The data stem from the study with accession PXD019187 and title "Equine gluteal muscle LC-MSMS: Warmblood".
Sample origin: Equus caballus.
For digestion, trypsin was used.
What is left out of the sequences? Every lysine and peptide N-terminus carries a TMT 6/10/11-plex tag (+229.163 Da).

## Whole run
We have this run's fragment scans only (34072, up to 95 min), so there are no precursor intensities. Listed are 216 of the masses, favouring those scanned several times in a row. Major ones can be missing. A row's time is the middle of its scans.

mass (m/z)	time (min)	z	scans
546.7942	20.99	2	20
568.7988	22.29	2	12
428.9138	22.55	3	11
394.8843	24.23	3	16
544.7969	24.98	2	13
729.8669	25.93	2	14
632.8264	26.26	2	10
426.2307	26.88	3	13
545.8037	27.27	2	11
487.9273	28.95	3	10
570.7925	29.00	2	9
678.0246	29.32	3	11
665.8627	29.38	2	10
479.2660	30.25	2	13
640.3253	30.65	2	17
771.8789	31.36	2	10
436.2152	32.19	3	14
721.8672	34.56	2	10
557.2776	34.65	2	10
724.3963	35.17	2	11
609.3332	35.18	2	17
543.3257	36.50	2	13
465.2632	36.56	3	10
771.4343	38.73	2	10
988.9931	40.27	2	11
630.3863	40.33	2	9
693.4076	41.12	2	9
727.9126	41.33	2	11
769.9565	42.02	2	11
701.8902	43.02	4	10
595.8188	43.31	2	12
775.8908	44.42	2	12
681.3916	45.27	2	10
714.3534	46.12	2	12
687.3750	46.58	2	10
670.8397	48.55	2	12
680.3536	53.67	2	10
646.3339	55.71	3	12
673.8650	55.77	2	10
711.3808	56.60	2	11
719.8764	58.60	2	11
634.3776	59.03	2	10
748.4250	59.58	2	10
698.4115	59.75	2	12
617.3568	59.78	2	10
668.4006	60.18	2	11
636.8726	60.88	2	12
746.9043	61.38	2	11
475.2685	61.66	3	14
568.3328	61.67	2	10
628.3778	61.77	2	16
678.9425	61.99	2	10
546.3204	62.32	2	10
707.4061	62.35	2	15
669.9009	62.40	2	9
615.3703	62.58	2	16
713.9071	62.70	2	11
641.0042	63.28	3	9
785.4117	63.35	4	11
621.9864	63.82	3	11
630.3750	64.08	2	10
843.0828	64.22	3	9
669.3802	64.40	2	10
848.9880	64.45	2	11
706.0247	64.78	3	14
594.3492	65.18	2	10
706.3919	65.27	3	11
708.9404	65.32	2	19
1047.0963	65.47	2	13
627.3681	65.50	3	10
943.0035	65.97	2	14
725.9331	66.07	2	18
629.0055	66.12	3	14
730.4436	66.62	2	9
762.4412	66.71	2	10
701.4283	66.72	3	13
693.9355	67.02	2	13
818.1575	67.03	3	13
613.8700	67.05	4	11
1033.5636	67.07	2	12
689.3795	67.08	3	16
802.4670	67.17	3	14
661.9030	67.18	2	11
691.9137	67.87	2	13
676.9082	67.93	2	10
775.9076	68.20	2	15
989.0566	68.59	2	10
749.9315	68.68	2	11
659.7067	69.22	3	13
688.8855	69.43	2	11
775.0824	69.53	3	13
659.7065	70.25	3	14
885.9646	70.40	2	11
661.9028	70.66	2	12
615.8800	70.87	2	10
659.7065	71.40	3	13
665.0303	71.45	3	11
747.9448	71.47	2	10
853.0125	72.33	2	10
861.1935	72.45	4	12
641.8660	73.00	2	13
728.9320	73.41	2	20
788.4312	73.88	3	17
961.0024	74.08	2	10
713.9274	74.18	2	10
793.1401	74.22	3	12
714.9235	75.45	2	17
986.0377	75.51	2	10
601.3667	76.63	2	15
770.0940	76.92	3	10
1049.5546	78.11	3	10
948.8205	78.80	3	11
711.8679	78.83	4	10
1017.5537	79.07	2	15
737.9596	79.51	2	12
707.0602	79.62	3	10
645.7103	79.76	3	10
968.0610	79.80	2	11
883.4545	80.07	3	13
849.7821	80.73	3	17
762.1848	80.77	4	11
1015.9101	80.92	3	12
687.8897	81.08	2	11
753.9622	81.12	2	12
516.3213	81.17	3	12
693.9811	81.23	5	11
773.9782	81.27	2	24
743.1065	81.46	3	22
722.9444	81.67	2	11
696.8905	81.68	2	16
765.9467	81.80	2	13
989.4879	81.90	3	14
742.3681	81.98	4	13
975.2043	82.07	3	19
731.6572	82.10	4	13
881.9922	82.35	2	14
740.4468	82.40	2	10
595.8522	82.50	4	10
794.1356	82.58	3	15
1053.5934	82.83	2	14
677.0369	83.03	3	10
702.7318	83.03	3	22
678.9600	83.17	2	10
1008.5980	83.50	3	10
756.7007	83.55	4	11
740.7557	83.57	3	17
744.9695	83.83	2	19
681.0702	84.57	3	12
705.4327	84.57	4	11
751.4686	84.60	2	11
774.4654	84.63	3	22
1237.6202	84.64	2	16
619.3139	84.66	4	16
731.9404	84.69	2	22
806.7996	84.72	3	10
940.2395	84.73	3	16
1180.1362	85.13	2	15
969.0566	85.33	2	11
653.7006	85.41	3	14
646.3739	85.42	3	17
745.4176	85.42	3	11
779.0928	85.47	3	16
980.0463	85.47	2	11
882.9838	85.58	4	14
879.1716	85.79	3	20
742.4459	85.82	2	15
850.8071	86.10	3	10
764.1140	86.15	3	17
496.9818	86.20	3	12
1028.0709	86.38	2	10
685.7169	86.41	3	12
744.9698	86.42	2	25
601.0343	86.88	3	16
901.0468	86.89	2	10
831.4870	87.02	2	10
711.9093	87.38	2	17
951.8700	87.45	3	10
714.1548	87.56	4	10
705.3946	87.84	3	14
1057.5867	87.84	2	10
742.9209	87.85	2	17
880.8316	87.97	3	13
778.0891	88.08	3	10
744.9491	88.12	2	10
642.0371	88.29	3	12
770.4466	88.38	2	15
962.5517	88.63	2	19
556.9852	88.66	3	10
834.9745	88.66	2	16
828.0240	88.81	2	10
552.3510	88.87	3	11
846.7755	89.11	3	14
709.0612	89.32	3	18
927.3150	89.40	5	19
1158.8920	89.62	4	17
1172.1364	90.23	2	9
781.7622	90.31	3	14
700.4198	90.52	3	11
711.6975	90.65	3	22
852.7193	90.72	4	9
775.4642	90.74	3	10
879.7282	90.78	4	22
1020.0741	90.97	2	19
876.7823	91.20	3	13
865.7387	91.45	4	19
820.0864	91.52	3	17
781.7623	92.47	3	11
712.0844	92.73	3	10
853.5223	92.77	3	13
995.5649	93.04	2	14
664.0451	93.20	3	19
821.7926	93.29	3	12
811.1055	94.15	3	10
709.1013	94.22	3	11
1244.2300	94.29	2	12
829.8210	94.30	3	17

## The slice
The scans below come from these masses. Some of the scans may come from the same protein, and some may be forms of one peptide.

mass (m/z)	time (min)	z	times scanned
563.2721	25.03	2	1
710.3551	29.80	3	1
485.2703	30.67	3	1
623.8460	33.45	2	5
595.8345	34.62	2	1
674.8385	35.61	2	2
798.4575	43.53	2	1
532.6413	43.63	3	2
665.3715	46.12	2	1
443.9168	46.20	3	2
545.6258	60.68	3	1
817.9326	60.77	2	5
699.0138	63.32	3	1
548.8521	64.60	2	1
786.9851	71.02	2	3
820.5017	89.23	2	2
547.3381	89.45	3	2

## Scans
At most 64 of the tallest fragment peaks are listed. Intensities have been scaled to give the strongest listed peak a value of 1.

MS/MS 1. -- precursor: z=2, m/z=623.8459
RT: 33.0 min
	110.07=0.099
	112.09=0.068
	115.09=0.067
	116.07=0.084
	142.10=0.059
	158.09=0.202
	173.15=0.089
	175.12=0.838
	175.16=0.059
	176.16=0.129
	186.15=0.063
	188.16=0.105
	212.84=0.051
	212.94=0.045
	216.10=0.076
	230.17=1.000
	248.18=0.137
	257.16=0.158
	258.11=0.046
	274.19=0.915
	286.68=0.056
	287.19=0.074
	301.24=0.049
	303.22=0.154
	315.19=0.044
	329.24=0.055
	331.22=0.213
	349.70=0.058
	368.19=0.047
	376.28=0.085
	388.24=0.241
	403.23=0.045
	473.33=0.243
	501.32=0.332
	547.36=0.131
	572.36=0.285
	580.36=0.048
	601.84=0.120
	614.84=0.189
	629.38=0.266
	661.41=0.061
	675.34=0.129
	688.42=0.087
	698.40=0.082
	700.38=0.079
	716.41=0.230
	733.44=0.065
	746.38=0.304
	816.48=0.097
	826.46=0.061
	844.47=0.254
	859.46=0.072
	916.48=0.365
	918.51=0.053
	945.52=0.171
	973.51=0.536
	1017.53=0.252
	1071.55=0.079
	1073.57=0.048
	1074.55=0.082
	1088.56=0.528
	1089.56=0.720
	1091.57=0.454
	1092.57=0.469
Peak annotations: 112.09 = immonium R-NH3, 158.09 = y1-NH3, 175.12 = y1, 216.10 = int(SQ), 230.17 = whole tag, 257.16 = y2-NH3, 258.11 = int(QE), 274.19 = y2, 303.22 = a1, 331.22 = b1, 388.24 = b2, 403.23 = y3, 473.33 = a3, 501.32 = b3, 572.36 = b4, 614.84 = precursor-H2O^2, 629.38 = b5, 675.34 = y6, 688.42 = a6, 698.40 = b6-H2O, 716.41 = b6, 746.38 = y7, 816.48 = a7, 826.46 = b7-H2O, 844.47 = b7, 859.46 = y8, 916.48 = y9, 945.52 = a8, 973.51 = b8
Possible sequences:
1. TGIAGSQEVR: 99%
Protein: Beta-1-syntrophin (SNTB1, A0A9L0SLM6)

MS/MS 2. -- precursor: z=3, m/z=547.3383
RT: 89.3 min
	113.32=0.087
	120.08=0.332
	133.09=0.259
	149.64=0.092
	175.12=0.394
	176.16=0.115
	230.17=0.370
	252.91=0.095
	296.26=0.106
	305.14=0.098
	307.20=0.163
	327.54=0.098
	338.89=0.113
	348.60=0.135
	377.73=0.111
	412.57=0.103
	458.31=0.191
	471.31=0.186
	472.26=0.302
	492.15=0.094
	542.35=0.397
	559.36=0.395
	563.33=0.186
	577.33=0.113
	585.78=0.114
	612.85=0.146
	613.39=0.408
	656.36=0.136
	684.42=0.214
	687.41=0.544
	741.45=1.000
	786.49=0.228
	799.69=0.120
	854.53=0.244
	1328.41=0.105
Peak annotations: 175.12 = y1, 230.17 = whole tag, 458.31 = y4, 471.31 = b2, 542.35 = b3, 559.36 = y5, 613.39 = b4, 684.42 = b5, 687.41 = y6, 741.45 = b6, 786.49 = y7, 854.53 = b7
Possible sequences:
1. LQAAAGLVQTVLAR: 99%
Protein: Proline rich basic protein 1 (PROB1, F6PI64)

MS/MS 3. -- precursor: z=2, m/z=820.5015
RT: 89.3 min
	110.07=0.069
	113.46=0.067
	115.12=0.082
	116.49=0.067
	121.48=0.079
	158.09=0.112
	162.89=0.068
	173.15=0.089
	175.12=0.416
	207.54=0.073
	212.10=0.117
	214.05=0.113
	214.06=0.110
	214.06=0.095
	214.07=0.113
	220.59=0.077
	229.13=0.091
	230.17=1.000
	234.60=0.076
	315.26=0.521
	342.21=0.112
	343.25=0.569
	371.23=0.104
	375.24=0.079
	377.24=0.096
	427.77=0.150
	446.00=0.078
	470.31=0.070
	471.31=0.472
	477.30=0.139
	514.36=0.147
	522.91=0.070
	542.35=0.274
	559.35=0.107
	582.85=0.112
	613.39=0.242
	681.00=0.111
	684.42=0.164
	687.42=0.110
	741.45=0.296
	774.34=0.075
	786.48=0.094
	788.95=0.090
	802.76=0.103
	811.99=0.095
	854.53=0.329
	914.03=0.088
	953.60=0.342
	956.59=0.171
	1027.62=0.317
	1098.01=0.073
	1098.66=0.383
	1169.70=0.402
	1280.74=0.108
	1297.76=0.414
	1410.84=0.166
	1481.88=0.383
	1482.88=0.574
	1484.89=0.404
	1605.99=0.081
The same neutral mass as scan 2, in a different charge state and at about the same time. Recurring here: scan 2's b4, b5, b6, b7, y1, y5, y6 and y7.
Peak annotations: 158.09 = y1-NH3, 175.12 = y1, 229.13 = y2-NH3, 230.17 = whole tag, 315.26 = a1, 342.21 = y3-NH3, 343.25 = b1, 471.31 = b2, 514.36 = a3, 542.35 = b3, 559.35 = y5, 613.39 = b4, 684.42 = b5, 687.42 = y6, 741.45 = b6, 786.48 = y7, 811.99 = precursor-NH3^2, 854.53 = b7, 953.60 = b8, 956.59 = y9, 1027.62 = y10, 1098.66 = y11, 1169.70 = y12, 1280.74 = y13-NH3, 1297.76 = y13
Possible sequences:
1. LQAAAGLVQTVLAR: 99%
Protein: Proline rich basic protein 1 (PROB1, F6PI64)

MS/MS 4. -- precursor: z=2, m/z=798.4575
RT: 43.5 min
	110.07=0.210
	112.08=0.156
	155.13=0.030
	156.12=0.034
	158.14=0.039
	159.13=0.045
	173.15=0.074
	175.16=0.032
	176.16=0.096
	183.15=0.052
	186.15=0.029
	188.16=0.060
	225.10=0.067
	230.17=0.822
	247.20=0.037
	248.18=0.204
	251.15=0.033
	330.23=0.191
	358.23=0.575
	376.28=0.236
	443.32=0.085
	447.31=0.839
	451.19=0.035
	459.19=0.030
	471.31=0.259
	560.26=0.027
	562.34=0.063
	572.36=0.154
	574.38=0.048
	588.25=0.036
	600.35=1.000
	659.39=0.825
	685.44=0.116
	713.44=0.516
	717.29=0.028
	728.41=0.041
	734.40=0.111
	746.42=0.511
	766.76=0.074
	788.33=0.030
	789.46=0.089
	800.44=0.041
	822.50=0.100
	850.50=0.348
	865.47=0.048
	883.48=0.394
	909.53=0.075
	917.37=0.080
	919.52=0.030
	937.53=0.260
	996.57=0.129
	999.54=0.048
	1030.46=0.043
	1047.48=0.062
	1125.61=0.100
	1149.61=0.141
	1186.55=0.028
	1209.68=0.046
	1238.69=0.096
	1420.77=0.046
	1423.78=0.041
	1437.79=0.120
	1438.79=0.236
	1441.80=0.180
Peak annotations: 110.07 = immonium H, 225.10 = int(HS), 230.17 = whole tag, 251.15 = int(IH), 330.23 = a1, 358.23 = b1, 376.28 = y1, 443.32 = a2, 447.31 = y2, 471.31 = b2, 562.34 = y3, 572.36 = a3, 600.35 = b3, 659.39 = y4, 685.44 = a4, 713.44 = b4, 728.41 = y5-H2O, 746.42 = y5, 789.46 = precursor-H2O^2, 822.50 = a5, 850.50 = b5, 865.47 = y6-H2O, 883.48 = y6, 909.53 = a6, 919.52 = b6-H2O, 937.53 = b6, 996.57 = y7, 1125.61 = y8, 1149.61 = b8, 1238.69 = y9
Possible sequences:
1. QLEIHSPDAK: 99%
Protein: Beta-1-syntrophin (SNTB1, A0A9L0SLM6)

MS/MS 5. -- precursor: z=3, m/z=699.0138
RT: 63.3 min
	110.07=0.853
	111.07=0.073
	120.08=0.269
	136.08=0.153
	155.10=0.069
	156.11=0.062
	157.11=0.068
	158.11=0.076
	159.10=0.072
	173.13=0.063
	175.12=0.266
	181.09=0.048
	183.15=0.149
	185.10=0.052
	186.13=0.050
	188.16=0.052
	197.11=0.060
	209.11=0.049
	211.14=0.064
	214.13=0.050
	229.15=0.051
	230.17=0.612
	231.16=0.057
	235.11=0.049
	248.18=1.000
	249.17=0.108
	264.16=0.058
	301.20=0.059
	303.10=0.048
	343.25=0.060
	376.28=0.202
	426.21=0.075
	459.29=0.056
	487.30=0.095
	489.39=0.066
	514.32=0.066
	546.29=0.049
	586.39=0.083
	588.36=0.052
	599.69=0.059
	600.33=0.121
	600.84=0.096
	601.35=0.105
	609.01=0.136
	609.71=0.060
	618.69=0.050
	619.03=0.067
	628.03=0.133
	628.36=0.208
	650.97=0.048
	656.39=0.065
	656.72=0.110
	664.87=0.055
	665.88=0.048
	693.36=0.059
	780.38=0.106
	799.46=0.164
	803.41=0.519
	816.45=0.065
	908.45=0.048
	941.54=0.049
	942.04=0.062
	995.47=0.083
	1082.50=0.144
Peak annotations: 110.07 = immonium H, 120.08 = immonium F, 175.12 = y1, 230.17 = whole tag, 343.25 = b1, 514.32 = b4, 601.35 = b5, 780.38 = y6, 803.41 = b7, 908.45 = y7, 995.47 = y8, 1082.50 = y9
Possible sequences:
1. LGGGSSDPLSSQSFSFHR: 99%
Protein: Beta-1-syntrophin (SNTB1, A0A9L0SLM6)

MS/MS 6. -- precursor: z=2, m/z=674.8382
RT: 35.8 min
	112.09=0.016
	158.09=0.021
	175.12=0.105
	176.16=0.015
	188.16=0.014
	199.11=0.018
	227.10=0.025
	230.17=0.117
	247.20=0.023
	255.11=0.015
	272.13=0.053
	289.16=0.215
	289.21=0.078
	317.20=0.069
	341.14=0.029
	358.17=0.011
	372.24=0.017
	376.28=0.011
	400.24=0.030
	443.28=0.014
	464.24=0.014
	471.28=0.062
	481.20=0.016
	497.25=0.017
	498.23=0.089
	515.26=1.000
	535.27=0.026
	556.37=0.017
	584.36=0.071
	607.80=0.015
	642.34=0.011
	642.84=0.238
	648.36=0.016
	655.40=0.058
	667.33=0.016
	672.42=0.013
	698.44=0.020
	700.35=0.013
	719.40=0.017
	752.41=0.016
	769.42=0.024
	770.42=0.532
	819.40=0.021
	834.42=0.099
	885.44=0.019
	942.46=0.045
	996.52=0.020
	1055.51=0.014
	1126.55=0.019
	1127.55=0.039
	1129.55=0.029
Peak annotations: 112.09 = immonium R-NH3, 158.09 = y1-NH3, 175.12 = y1, 199.11 = int(PE-CO), 227.10 = int(PE), 230.17 = whole tag, 272.13 = y2-NH3, 289.16 = y2, 289.21 = a1, 317.20 = b1, 341.14 = int(PEN), 400.24 = b2-CH4SO, 464.24 = b2, 471.28 = b3-CH4SO, 497.25 = y4-H2O, 498.23 = y4-NH3, 515.26 = y4, 535.27 = b3, 584.36 = b4-CH4SO, 642.84 = precursor-CH4SO^2, 648.36 = b4, 655.40 = b5-CH4SO, 719.40 = b5, 770.42 = b6-CH4SO, 834.42 = b6, 885.44 = y8, 996.52 = b8-CH4SO
Possible sequences:
1. SM(ox)ALADPENR: 99%
Protein: Beta-1-syntrophin (SNTB1, A0A9L0SLM6)

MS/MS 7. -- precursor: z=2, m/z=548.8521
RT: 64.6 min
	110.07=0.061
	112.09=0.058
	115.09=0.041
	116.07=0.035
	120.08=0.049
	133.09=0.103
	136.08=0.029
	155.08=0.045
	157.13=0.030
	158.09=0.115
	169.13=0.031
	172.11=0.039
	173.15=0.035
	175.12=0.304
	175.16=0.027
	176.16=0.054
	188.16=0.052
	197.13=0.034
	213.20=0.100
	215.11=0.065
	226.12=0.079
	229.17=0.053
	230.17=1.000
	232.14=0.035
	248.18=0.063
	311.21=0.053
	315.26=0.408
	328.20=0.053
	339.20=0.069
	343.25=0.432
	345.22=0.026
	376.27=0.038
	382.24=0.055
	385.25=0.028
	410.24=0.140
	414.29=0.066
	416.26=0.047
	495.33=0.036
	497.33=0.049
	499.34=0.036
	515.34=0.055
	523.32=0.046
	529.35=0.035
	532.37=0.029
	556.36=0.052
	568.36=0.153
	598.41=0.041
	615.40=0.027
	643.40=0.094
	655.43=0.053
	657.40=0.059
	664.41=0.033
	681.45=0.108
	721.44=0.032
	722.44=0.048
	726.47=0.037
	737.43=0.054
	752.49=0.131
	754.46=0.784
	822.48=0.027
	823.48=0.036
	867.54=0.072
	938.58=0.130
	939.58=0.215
Peak annotations: 112.09 = immonium R-NH3, 155.08 = int(PG), 158.09 = y1-NH3, 175.12 = y1, 215.11 = y2-NH3, 226.12 = int(PGA), 230.17 = whole tag, 232.14 = y2, 315.26 = a1, 328.20 = y3-NH3, 339.20 = int(PGAL), 343.25 = b1, 345.22 = y3, 410.24 = int(PGALA), 416.26 = y4, 497.33 = b3, 523.32 = int(PGALAL), 529.35 = y5, 568.36 = b4, 657.40 = y7, 681.45 = b5, 737.43 = y8-NH3, 752.49 = b6, 754.46 = y8
Possible sequences:
1. LPGALALGR: 99%
Protein: Proline rich basic protein 1 (PROB1, F6PI64)

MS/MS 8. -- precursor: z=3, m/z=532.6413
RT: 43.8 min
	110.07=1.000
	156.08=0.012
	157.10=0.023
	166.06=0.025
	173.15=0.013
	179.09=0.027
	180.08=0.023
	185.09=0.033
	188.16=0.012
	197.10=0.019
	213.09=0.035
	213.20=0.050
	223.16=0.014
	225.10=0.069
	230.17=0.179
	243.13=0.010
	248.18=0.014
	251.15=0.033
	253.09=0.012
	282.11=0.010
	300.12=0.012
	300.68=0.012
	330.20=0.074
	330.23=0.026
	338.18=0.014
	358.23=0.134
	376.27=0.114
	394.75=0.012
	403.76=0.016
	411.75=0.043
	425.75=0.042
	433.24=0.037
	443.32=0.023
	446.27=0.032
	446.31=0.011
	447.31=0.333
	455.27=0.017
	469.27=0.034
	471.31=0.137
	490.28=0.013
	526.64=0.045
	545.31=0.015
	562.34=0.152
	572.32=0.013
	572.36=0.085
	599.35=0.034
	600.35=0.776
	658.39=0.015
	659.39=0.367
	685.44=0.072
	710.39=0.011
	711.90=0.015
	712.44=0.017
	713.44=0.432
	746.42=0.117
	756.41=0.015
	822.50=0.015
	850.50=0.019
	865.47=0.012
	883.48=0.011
Same neutral mass as scan 4, in a different charge state and at about the same time. The peaks in common include scan 4's b4, b5, y1, y2, y3, y4, y5 and y6.
Peak annotations: 110.07 = immonium H, 157.10 = int(SP-CO), 185.09 = int(SP), 197.10 = int(HS-CO), 213.09 = int(PD), 223.16 = int(IH-CO), 225.10 = int(HS), 230.17 = whole tag, 243.13 = int(LE), 251.15 = int(IH), 282.11 = int(SPD-H2O), 300.12 = int(SPD), 330.20 = y4^2, 330.23 = a1, 338.18 = int(IHS), 358.23 = b1, 376.27 = y1, 425.75 = b5^2, 433.24 = y6-H2O^2, 443.32 = a2, 447.31 = y2, 469.27 = b6^2, 471.31 = b2, 490.28 = y7-NH3^2, 526.64 = precursor-H2O^3, 545.31 = y3-NH3, 562.34 = y3, 572.36 = a3, 600.35 = b3, 659.39 = y4, 685.44 = a4, 713.44 = b4, 746.42 = y5, 822.50 = a5, 850.50 = b5, 865.47 = y6-H2O, 883.48 = y6
Possible sequences:
1. QLEIHSPDAK: 99%
Protein: Beta-1-syntrophin (SNTB1, A0A9L0SLM6)

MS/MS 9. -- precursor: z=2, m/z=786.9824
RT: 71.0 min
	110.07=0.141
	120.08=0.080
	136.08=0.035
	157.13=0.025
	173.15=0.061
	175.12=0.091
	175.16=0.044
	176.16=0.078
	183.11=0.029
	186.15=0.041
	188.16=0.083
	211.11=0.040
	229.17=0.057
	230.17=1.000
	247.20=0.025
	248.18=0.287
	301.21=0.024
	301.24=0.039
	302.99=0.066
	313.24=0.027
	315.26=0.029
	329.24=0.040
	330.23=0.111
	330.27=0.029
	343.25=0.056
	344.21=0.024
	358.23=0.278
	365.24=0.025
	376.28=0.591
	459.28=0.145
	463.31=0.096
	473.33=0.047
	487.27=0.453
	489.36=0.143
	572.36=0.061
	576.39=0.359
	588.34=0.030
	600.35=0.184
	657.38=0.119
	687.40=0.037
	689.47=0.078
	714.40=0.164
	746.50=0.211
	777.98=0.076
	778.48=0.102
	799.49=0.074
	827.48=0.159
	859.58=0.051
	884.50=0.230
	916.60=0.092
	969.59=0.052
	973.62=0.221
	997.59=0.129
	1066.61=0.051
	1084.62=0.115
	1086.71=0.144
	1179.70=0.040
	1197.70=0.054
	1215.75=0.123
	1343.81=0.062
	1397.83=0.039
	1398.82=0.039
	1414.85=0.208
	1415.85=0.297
Peak annotations: 230.17 = whole tag, 330.23 = a1, 358.23 = b1, 365.24 = y5-NH3^2, 376.28 = y1, 459.28 = a2, 487.27 = b2, 489.36 = y2, 572.36 = a3, 576.39 = y3, 600.35 = b3, 657.38 = b4, 689.47 = y4, 714.40 = b5, 746.50 = y5, 777.98 = precursor-H2O^2, 778.48 = precursor-NH3^2, 799.49 = a6, 827.48 = b6, 859.58 = y6, 884.50 = b7, 916.60 = y7, 969.59 = a8, 973.62 = y8, 997.59 = b8, 1066.61 = b9-H2O, 1084.62 = b9, 1086.71 = y9, 1179.70 = b10-H2O, 1197.70 = b10, 1215.75 = y10
Possible sequences:
1. QELGGLGISIK: 99%
Protein: Beta-1-syntrophin (SNTB1, A0A9L0SLM6)

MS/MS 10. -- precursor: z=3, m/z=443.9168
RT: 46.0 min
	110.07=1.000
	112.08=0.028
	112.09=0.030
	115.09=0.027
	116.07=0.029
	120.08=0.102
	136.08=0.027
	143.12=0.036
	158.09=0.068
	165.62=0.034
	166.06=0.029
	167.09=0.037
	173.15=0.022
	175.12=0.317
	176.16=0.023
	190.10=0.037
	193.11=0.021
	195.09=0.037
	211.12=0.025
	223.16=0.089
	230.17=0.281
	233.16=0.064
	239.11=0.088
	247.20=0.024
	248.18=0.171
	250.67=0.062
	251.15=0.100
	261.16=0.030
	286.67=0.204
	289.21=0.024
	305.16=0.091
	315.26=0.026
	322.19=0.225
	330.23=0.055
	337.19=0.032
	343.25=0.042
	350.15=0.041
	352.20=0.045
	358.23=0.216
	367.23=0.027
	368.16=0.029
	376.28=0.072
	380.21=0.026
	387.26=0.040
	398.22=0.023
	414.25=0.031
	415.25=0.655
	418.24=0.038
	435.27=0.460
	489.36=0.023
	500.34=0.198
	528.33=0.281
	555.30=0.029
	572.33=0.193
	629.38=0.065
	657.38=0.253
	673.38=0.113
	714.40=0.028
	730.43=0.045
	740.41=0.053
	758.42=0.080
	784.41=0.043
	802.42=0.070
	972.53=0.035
Peak annotations: 110.07 = immonium H, 112.09 = immonium R-NH3, 120.08 = immonium F, 158.09 = y1-NH3, 175.12 = y1, 211.12 = int(TH-CO), 223.16 = int(HL-CO), 230.17 = whole tag, 233.16 = int(LF-CO), 239.11 = int(TH), 251.15 = int(HL), 261.16 = int(LF), 286.67 = y4^2, 305.16 = y2-NH3, 322.19 = y2, 330.23 = a1, 337.19 = y5^2, 350.15 = int(ETH-H2O), 352.20 = int(THL), 358.23 = b1, 368.16 = int(ETH), 387.26 = a2, 398.22 = b2-NH3, 415.25 = b2, 418.24 = y3-NH3, 435.27 = y3, 500.34 = a3, 528.33 = b3, 555.30 = y4-NH3, 572.33 = y4, 629.38 = a4, 657.38 = b4, 673.38 = y5, 730.43 = a5, 740.41 = b5-H2O, 758.42 = b5, 784.41 = y6-H2O, 802.42 = y6, 972.53 = y8
Possible sequences:
1. QGIETHLFR: 99%
Protein: Beta-1-syntrophin (SNTB1, A0A9L0SLM6)

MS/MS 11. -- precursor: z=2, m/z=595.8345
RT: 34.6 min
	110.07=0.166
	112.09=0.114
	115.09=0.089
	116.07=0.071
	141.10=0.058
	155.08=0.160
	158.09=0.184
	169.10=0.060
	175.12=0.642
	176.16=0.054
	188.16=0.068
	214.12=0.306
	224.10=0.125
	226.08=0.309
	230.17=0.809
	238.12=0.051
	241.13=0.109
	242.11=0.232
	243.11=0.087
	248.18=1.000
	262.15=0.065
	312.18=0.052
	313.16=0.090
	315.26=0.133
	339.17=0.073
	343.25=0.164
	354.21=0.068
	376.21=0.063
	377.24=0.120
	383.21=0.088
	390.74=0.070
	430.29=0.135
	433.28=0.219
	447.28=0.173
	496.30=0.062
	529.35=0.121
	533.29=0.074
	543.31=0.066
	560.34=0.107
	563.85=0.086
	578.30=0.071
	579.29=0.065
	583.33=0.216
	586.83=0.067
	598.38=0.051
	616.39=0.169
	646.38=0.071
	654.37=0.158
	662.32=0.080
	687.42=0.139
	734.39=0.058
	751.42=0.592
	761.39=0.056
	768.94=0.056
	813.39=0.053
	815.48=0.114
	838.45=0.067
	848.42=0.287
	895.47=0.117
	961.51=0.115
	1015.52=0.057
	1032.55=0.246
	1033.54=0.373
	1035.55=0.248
Peak annotations: 112.09 = immonium R-NH3, 158.09 = y1-NH3, 175.12 = y1, 230.17 = whole tag, 262.15 = y2, 315.26 = a1, 343.25 = b1, 430.29 = b2, 529.35 = b3, 586.83 = precursor-H2O^2, 598.38 = b4-H2O, 616.39 = b4, 662.32 = y6, 687.42 = b5, 761.39 = y7, 815.48 = b6, 848.42 = y8
Possible sequences:
1. LSVSAQNSR: 99%
Protein: Proline rich basic protein 1 (PROB1, F6PI64)

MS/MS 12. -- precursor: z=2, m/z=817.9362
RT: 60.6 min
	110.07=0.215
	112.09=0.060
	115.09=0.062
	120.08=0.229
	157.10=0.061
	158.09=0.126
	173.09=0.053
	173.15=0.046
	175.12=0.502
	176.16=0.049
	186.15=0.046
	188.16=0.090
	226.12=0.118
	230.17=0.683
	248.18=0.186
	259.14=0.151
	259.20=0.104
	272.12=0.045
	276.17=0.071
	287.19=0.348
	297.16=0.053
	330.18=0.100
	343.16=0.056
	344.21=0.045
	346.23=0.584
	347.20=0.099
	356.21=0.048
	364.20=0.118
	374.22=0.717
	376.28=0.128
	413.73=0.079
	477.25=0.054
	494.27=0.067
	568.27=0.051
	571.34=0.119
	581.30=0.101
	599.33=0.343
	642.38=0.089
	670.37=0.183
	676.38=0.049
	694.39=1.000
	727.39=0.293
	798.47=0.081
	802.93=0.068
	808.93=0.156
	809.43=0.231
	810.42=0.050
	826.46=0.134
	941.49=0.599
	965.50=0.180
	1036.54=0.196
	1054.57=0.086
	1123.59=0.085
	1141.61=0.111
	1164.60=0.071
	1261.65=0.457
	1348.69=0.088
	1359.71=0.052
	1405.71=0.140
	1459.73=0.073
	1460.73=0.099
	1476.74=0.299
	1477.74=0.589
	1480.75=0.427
Peak annotations: 112.09 = immonium R-NH3, 120.08 = immonium F, 157.10 = int(GV), 158.09 = y1-NH3, 173.09 = int(AT), 175.12 = y1, 226.12 = int(PQ), 230.17 = whole tag, 259.14 = y2-NH3, 259.20 = a1, 272.12 = int(GVD), 276.17 = y2, 287.19 = b1, 297.16 = int(PQA), 330.18 = y3-NH3, 343.16 = int(AGVD), 346.23 = a2, 347.20 = y3, 356.21 = b2-H2O, 374.22 = b2, 477.25 = y4-NH3, 494.27 = y4, 568.27 = int(PQAGVD), 571.34 = a4, 581.30 = y5, 599.33 = b4, 642.38 = a5, 670.37 = b5, 676.38 = y6-H2O, 694.39 = y6, 727.39 = b6, 798.47 = a7, 808.93 = precursor-H2O^2, 826.46 = b7, 941.49 = b8, 965.50 = y9, 1036.54 = y10, 1054.57 = b9, 1123.59 = b10-H2O, 1141.61 = b10, 1164.60 = y11, 1261.65 = y12, 1348.69 = y13, 1359.71 = b12
Possible sequences:
1. GSPQAGVDLSFATR: 99%
Protein: Beta-1-syntrophin (SNTB1, A0A9L0SLM6)

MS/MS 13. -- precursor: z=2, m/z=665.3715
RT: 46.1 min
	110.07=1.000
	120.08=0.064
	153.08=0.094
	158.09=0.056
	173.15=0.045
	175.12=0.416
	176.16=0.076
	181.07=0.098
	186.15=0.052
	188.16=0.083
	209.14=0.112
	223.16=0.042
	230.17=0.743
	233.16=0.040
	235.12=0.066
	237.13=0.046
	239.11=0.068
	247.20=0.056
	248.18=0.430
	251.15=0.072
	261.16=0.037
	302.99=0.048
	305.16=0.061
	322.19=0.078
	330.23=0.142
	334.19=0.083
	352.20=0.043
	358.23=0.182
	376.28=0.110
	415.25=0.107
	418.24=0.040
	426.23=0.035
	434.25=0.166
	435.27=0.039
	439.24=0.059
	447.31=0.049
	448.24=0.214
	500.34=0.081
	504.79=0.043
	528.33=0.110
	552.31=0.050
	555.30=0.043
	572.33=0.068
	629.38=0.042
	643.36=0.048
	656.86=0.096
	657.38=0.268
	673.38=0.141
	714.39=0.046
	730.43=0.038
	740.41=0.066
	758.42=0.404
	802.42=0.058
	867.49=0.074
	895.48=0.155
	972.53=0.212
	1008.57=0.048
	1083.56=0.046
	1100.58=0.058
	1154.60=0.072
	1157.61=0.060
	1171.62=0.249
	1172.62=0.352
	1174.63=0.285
Same neutral mass as scan 10, at another charge and at about the same time. Recurring here: that scan's b5, y1, y2, y3, y4, y5, y6 and y8.
Peak annotations: 110.07 = immonium H, 120.08 = immonium F, 158.09 = y1-NH3, 175.12 = y1, 223.16 = int(HL-CO), 230.17 = whole tag, 233.16 = int(LF-CO), 239.11 = int(TH), 251.15 = int(HL), 261.16 = int(LF), 305.16 = y2-NH3, 322.19 = y2, 330.23 = a1, 334.19 = int(THL-H2O), 352.20 = int(THL), 358.23 = b1, 415.25 = b2, 418.24 = y3-NH3, 435.27 = y3, 439.24 = b6-H2O^2, 448.24 = b6^2, 500.34 = a3, 504.79 = b7^2, 528.33 = b3, 555.30 = y4-NH3, 572.33 = y4, 629.38 = a4, 656.86 = precursor-NH3^2, 657.38 = b4, 673.38 = y5, 730.43 = a5, 740.41 = b5-H2O, 758.42 = b5, 802.42 = y6, 867.49 = a6, 895.48 = b6, 972.53 = y8, 1008.57 = b7
Possible sequences:
1. QGIETHLFR: 99%
Protein: Beta-1-syntrophin (SNTB1, A0A9L0SLM6)

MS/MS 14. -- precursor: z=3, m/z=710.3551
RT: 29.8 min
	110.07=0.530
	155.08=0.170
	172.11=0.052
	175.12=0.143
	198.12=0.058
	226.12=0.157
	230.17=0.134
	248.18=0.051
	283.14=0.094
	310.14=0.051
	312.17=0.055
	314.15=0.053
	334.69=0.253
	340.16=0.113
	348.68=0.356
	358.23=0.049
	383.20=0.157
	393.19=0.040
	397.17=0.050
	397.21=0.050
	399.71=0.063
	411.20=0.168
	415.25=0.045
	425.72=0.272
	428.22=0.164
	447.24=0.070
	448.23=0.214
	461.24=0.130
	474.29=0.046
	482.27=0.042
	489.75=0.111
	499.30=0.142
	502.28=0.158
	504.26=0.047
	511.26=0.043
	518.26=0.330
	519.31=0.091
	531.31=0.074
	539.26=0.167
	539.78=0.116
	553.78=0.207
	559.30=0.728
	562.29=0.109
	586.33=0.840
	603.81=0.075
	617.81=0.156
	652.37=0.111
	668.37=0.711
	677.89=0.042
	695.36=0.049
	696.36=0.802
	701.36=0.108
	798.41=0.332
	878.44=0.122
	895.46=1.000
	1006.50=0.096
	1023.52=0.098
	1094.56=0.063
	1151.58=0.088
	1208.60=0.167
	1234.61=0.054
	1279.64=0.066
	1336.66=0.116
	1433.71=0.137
Peak annotations: 110.07 = immonium H, 155.08 = int(PG), 175.12 = y1, 198.12 = int(QP-CO), 226.12 = int(QP), 230.17 = whole tag, 283.14 = int(PGAG), 310.14 = int(PPD), 314.15 = int(GGAQ), 340.16 = int(PGAGG), 348.68 = b6^2, 358.23 = b2, 397.17 = int(PPDS), 397.21 = b7^2, 399.71 = y8^2, 411.20 = int(PGAGGA), 415.25 = b3, 425.72 = b8^2, 448.23 = y9^2, 461.24 = b9^2, 474.29 = a4, 482.27 = y5-NH3, 489.75 = b10^2, 499.30 = y5, 502.28 = b4, 518.26 = b11^2, 531.31 = a5, 553.78 = b12^2, 559.30 = b5, 586.33 = y6, 617.81 = b13^2, 668.37 = a6, 696.36 = b6, 701.36 = y7, 798.41 = y8, 878.44 = y9-NH3, 895.46 = y9, 1006.50 = y10-NH3, 1023.52 = y10, 1094.56 = y11, 1151.58 = y12, 1208.60 = y13, 1234.61 = b13, 1279.64 = y14, 1336.66 = y15, 1433.71 = y16
Possible sequences:
1. GAGSGHPGAGGAQPPDSPAGVR: 99%
Protein: Beta-1-syntrophin (SNTB1, A0A9L0SLM6)

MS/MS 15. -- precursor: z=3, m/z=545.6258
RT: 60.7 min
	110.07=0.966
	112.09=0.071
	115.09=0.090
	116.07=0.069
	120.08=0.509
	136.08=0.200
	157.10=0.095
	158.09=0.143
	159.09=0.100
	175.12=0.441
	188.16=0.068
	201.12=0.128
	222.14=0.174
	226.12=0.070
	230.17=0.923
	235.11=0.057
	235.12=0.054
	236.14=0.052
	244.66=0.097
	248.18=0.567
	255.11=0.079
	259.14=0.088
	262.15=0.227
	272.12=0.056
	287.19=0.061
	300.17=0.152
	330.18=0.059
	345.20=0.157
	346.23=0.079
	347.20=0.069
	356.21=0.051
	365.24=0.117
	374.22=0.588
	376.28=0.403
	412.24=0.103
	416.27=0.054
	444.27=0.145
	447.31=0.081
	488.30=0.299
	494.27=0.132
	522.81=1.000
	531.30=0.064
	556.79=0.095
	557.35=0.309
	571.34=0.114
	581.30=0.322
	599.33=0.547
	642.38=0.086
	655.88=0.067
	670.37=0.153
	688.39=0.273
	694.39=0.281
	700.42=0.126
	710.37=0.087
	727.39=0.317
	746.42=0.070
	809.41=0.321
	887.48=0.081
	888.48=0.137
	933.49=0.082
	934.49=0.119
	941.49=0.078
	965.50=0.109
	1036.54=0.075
The same neutral mass as scan 12, at another charge and at about the same time. The peaks in common include scan 12's b8, y1, y3, y4, y5, y6, y9 and y10.
Peak annotations: 112.09 = immonium R-NH3, 120.08 = immonium F, 158.09 = y1-NH3, 175.12 = y1, 230.17 = whole tag, 259.14 = y2-NH3, 272.12 = int(GVD), 287.19 = b1, 330.18 = y3-NH3, 346.23 = a2, 347.20 = y3, 356.21 = b2-H2O, 374.22 = b2, 494.27 = y4, 571.34 = a4, 581.30 = y5, 599.33 = b4, 642.38 = a5, 670.37 = b5, 694.39 = y6, 710.37 = b6-NH3, 727.39 = b6, 809.41 = y7, 941.49 = b8, 965.50 = y9, 1036.54 = y10
Possible sequences:
1. GSPQAGVDLSFATR: 99%
Protein: Beta-1-syntrophin (SNTB1, A0A9L0SLM6)

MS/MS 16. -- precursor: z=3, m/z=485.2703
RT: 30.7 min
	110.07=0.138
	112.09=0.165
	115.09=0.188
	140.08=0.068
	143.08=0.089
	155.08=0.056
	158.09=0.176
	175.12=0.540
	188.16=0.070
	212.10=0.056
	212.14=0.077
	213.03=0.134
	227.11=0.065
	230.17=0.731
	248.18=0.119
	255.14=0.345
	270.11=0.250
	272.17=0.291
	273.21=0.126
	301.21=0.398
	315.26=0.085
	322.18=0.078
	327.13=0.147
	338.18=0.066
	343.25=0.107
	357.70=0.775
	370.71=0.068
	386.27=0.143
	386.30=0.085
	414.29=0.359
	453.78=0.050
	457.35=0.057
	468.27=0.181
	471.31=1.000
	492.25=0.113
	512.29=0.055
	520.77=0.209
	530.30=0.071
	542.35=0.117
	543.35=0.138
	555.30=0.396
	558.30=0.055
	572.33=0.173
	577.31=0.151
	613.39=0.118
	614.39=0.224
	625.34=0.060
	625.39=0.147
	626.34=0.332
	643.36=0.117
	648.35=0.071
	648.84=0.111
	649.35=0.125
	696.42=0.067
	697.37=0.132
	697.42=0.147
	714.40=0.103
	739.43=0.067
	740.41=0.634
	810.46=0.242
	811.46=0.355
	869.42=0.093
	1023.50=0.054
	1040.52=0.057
Peak annotations: 112.09 = immonium R-NH3, 115.09 = int(AA-CO), 143.08 = int(AA), 155.08 = int(GP), 158.09 = y1-NH3, 175.12 = y1, 212.10 = int(GPG), 230.17 = whole tag, 255.14 = y2-NH3, 270.11 = int(PGD), 272.17 = y2, 273.21 = a1, 301.21 = b1, 322.18 = y6^2, 327.13 = int(GPGD), 357.70 = y7^2, 386.30 = a2, 414.29 = b2, 468.27 = y4-NH3, 471.31 = b3, 492.25 = y10^2, 520.77 = y11^2, 555.30 = y5-NH3, 572.33 = y5, 577.31 = y12^2, 625.39 = b5, 626.34 = y6-NH3, 643.36 = y6, 697.37 = y7-NH3, 714.40 = y7, 740.41 = b6, 869.42 = y9-NH3, 1023.50 = y11-NH3, 1040.52 = y11
Possible sequences:
1. ALGPGDAASGRPR: 99%
Protein: Proline rich basic protein 1 (PROB1, F6PI64)

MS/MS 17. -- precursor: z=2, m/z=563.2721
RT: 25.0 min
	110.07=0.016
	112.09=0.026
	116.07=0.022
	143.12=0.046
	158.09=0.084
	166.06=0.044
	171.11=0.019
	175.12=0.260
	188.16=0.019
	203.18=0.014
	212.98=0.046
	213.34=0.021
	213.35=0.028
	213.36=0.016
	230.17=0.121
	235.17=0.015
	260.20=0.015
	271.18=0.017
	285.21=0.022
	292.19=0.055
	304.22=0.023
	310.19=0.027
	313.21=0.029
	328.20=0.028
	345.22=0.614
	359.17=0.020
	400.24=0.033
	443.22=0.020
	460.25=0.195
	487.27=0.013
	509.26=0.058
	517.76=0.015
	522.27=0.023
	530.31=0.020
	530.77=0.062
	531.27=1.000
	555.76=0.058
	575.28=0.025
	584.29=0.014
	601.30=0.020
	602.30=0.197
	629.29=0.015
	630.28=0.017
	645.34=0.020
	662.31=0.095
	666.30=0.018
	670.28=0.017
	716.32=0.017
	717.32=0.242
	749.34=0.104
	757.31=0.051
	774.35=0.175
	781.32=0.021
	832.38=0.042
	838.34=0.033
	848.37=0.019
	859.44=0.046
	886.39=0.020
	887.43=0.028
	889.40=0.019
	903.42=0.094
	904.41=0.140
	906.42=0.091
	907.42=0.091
Peak annotations: 112.09 = immonium R-NH3, 158.09 = y1-NH3, 175.12 = y1, 230.17 = whole tag, 271.18 = y2-NH3, 328.20 = y3-NH3, 345.22 = y3, 400.24 = b2-CH4SO, 443.22 = y4-NH3, 460.25 = y4, 487.27 = b3-CH4SO, 531.27 = precursor-CH4SO^2, 575.28 = y5, 602.30 = b4-CH4SO, 662.31 = y6, 666.30 = b4, 717.32 = b5-CH4SO, 749.34 = y7, 774.35 = b6-CH4SO, 781.32 = b5, 838.34 = b6, 887.43 = b7-CH4SO
Possible sequences:
1. M(ox)SSDDGIR: 99%
Protein: Beta-1-syntrophin (SNTB1, A0A9L0SLM6)

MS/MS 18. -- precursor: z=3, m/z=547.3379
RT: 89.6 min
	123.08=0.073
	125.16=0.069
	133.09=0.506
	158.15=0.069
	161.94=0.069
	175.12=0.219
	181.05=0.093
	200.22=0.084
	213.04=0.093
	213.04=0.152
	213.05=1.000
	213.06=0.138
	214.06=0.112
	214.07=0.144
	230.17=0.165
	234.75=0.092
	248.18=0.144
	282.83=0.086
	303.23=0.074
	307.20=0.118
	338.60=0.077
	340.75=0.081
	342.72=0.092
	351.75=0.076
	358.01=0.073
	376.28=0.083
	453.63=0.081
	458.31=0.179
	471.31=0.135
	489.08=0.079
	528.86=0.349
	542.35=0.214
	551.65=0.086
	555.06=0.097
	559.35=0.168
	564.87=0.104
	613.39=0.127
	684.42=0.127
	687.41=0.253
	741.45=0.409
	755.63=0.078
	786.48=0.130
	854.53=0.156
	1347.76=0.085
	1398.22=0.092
Same precursor as scan 2 and at about the same time. Recurring here: scan 2's b5, b6, b7, y1, y4, y5, y6 and y7.
Peak annotations: 175.12 = y1, 230.17 = whole tag, 458.31 = y4, 471.31 = b2, 542.35 = b3, 559.35 = y5, 613.39 = b4, 684.42 = b5, 687.41 = y6, 741.45 = b6, 786.48 = y7, 854.53 = b7
Possible sequences:
1. LQAAAGLVQTVLAR: 99%
Protein: Proline rich basic protein 1 (PROB1, F6PI64)

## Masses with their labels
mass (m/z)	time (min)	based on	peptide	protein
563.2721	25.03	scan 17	M(ox)SSDDGIR	SNTB1
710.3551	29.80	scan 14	GAGSGHPGAGGAQPPDSPAGVR	SNTB1
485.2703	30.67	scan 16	ALGPGDAASGRPR	PROB1
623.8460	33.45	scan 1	TGIAGSQEVR	SNTB1
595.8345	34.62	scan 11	LSVSAQNSR	PROB1
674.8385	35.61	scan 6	SM(ox)ALADPENR	SNTB1
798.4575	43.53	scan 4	QLEIHSPDAK	SNTB1
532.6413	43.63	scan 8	QLEIHSPDAK	SNTB1
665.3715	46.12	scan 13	QGIETHLFR	SNTB1
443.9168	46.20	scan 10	QGIETHLFR	SNTB1
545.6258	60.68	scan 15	GSPQAGVDLSFATR	SNTB1
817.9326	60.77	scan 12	GSPQAGVDLSFATR	SNTB1
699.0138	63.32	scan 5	LGGGSSDPLSSQSFSFHR	SNTB1
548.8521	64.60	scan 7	LPGALALGR	PROB1
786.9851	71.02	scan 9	QELGGLGISIK	SNTB1
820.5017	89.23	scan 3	LQAAAGLVQTVLAR	PROB1
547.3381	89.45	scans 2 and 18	LQAAAGLVQTVLAR	PROB1

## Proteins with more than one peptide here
- Scans 1, 4, 5, 6, 8, 9, 10, 12, 13, 14, 15 and 17: 9 peptides of Beta-1-syntrophin (SNTB1, A0A9L0SLM6). These scans cover residues 71-92, 118-128, 251-268, 283-302, 344-353, 417-430, 435-443 and 517-524 of its 567 residues.
- Scans 2, 3, 7, 11, 16 and 18: 4 peptides of Proline rich basic protein 1 (PROB1, F6PI64). These scans cover residues 71-79, 240-253, 607-619 and 736-744 of its 1019 residues.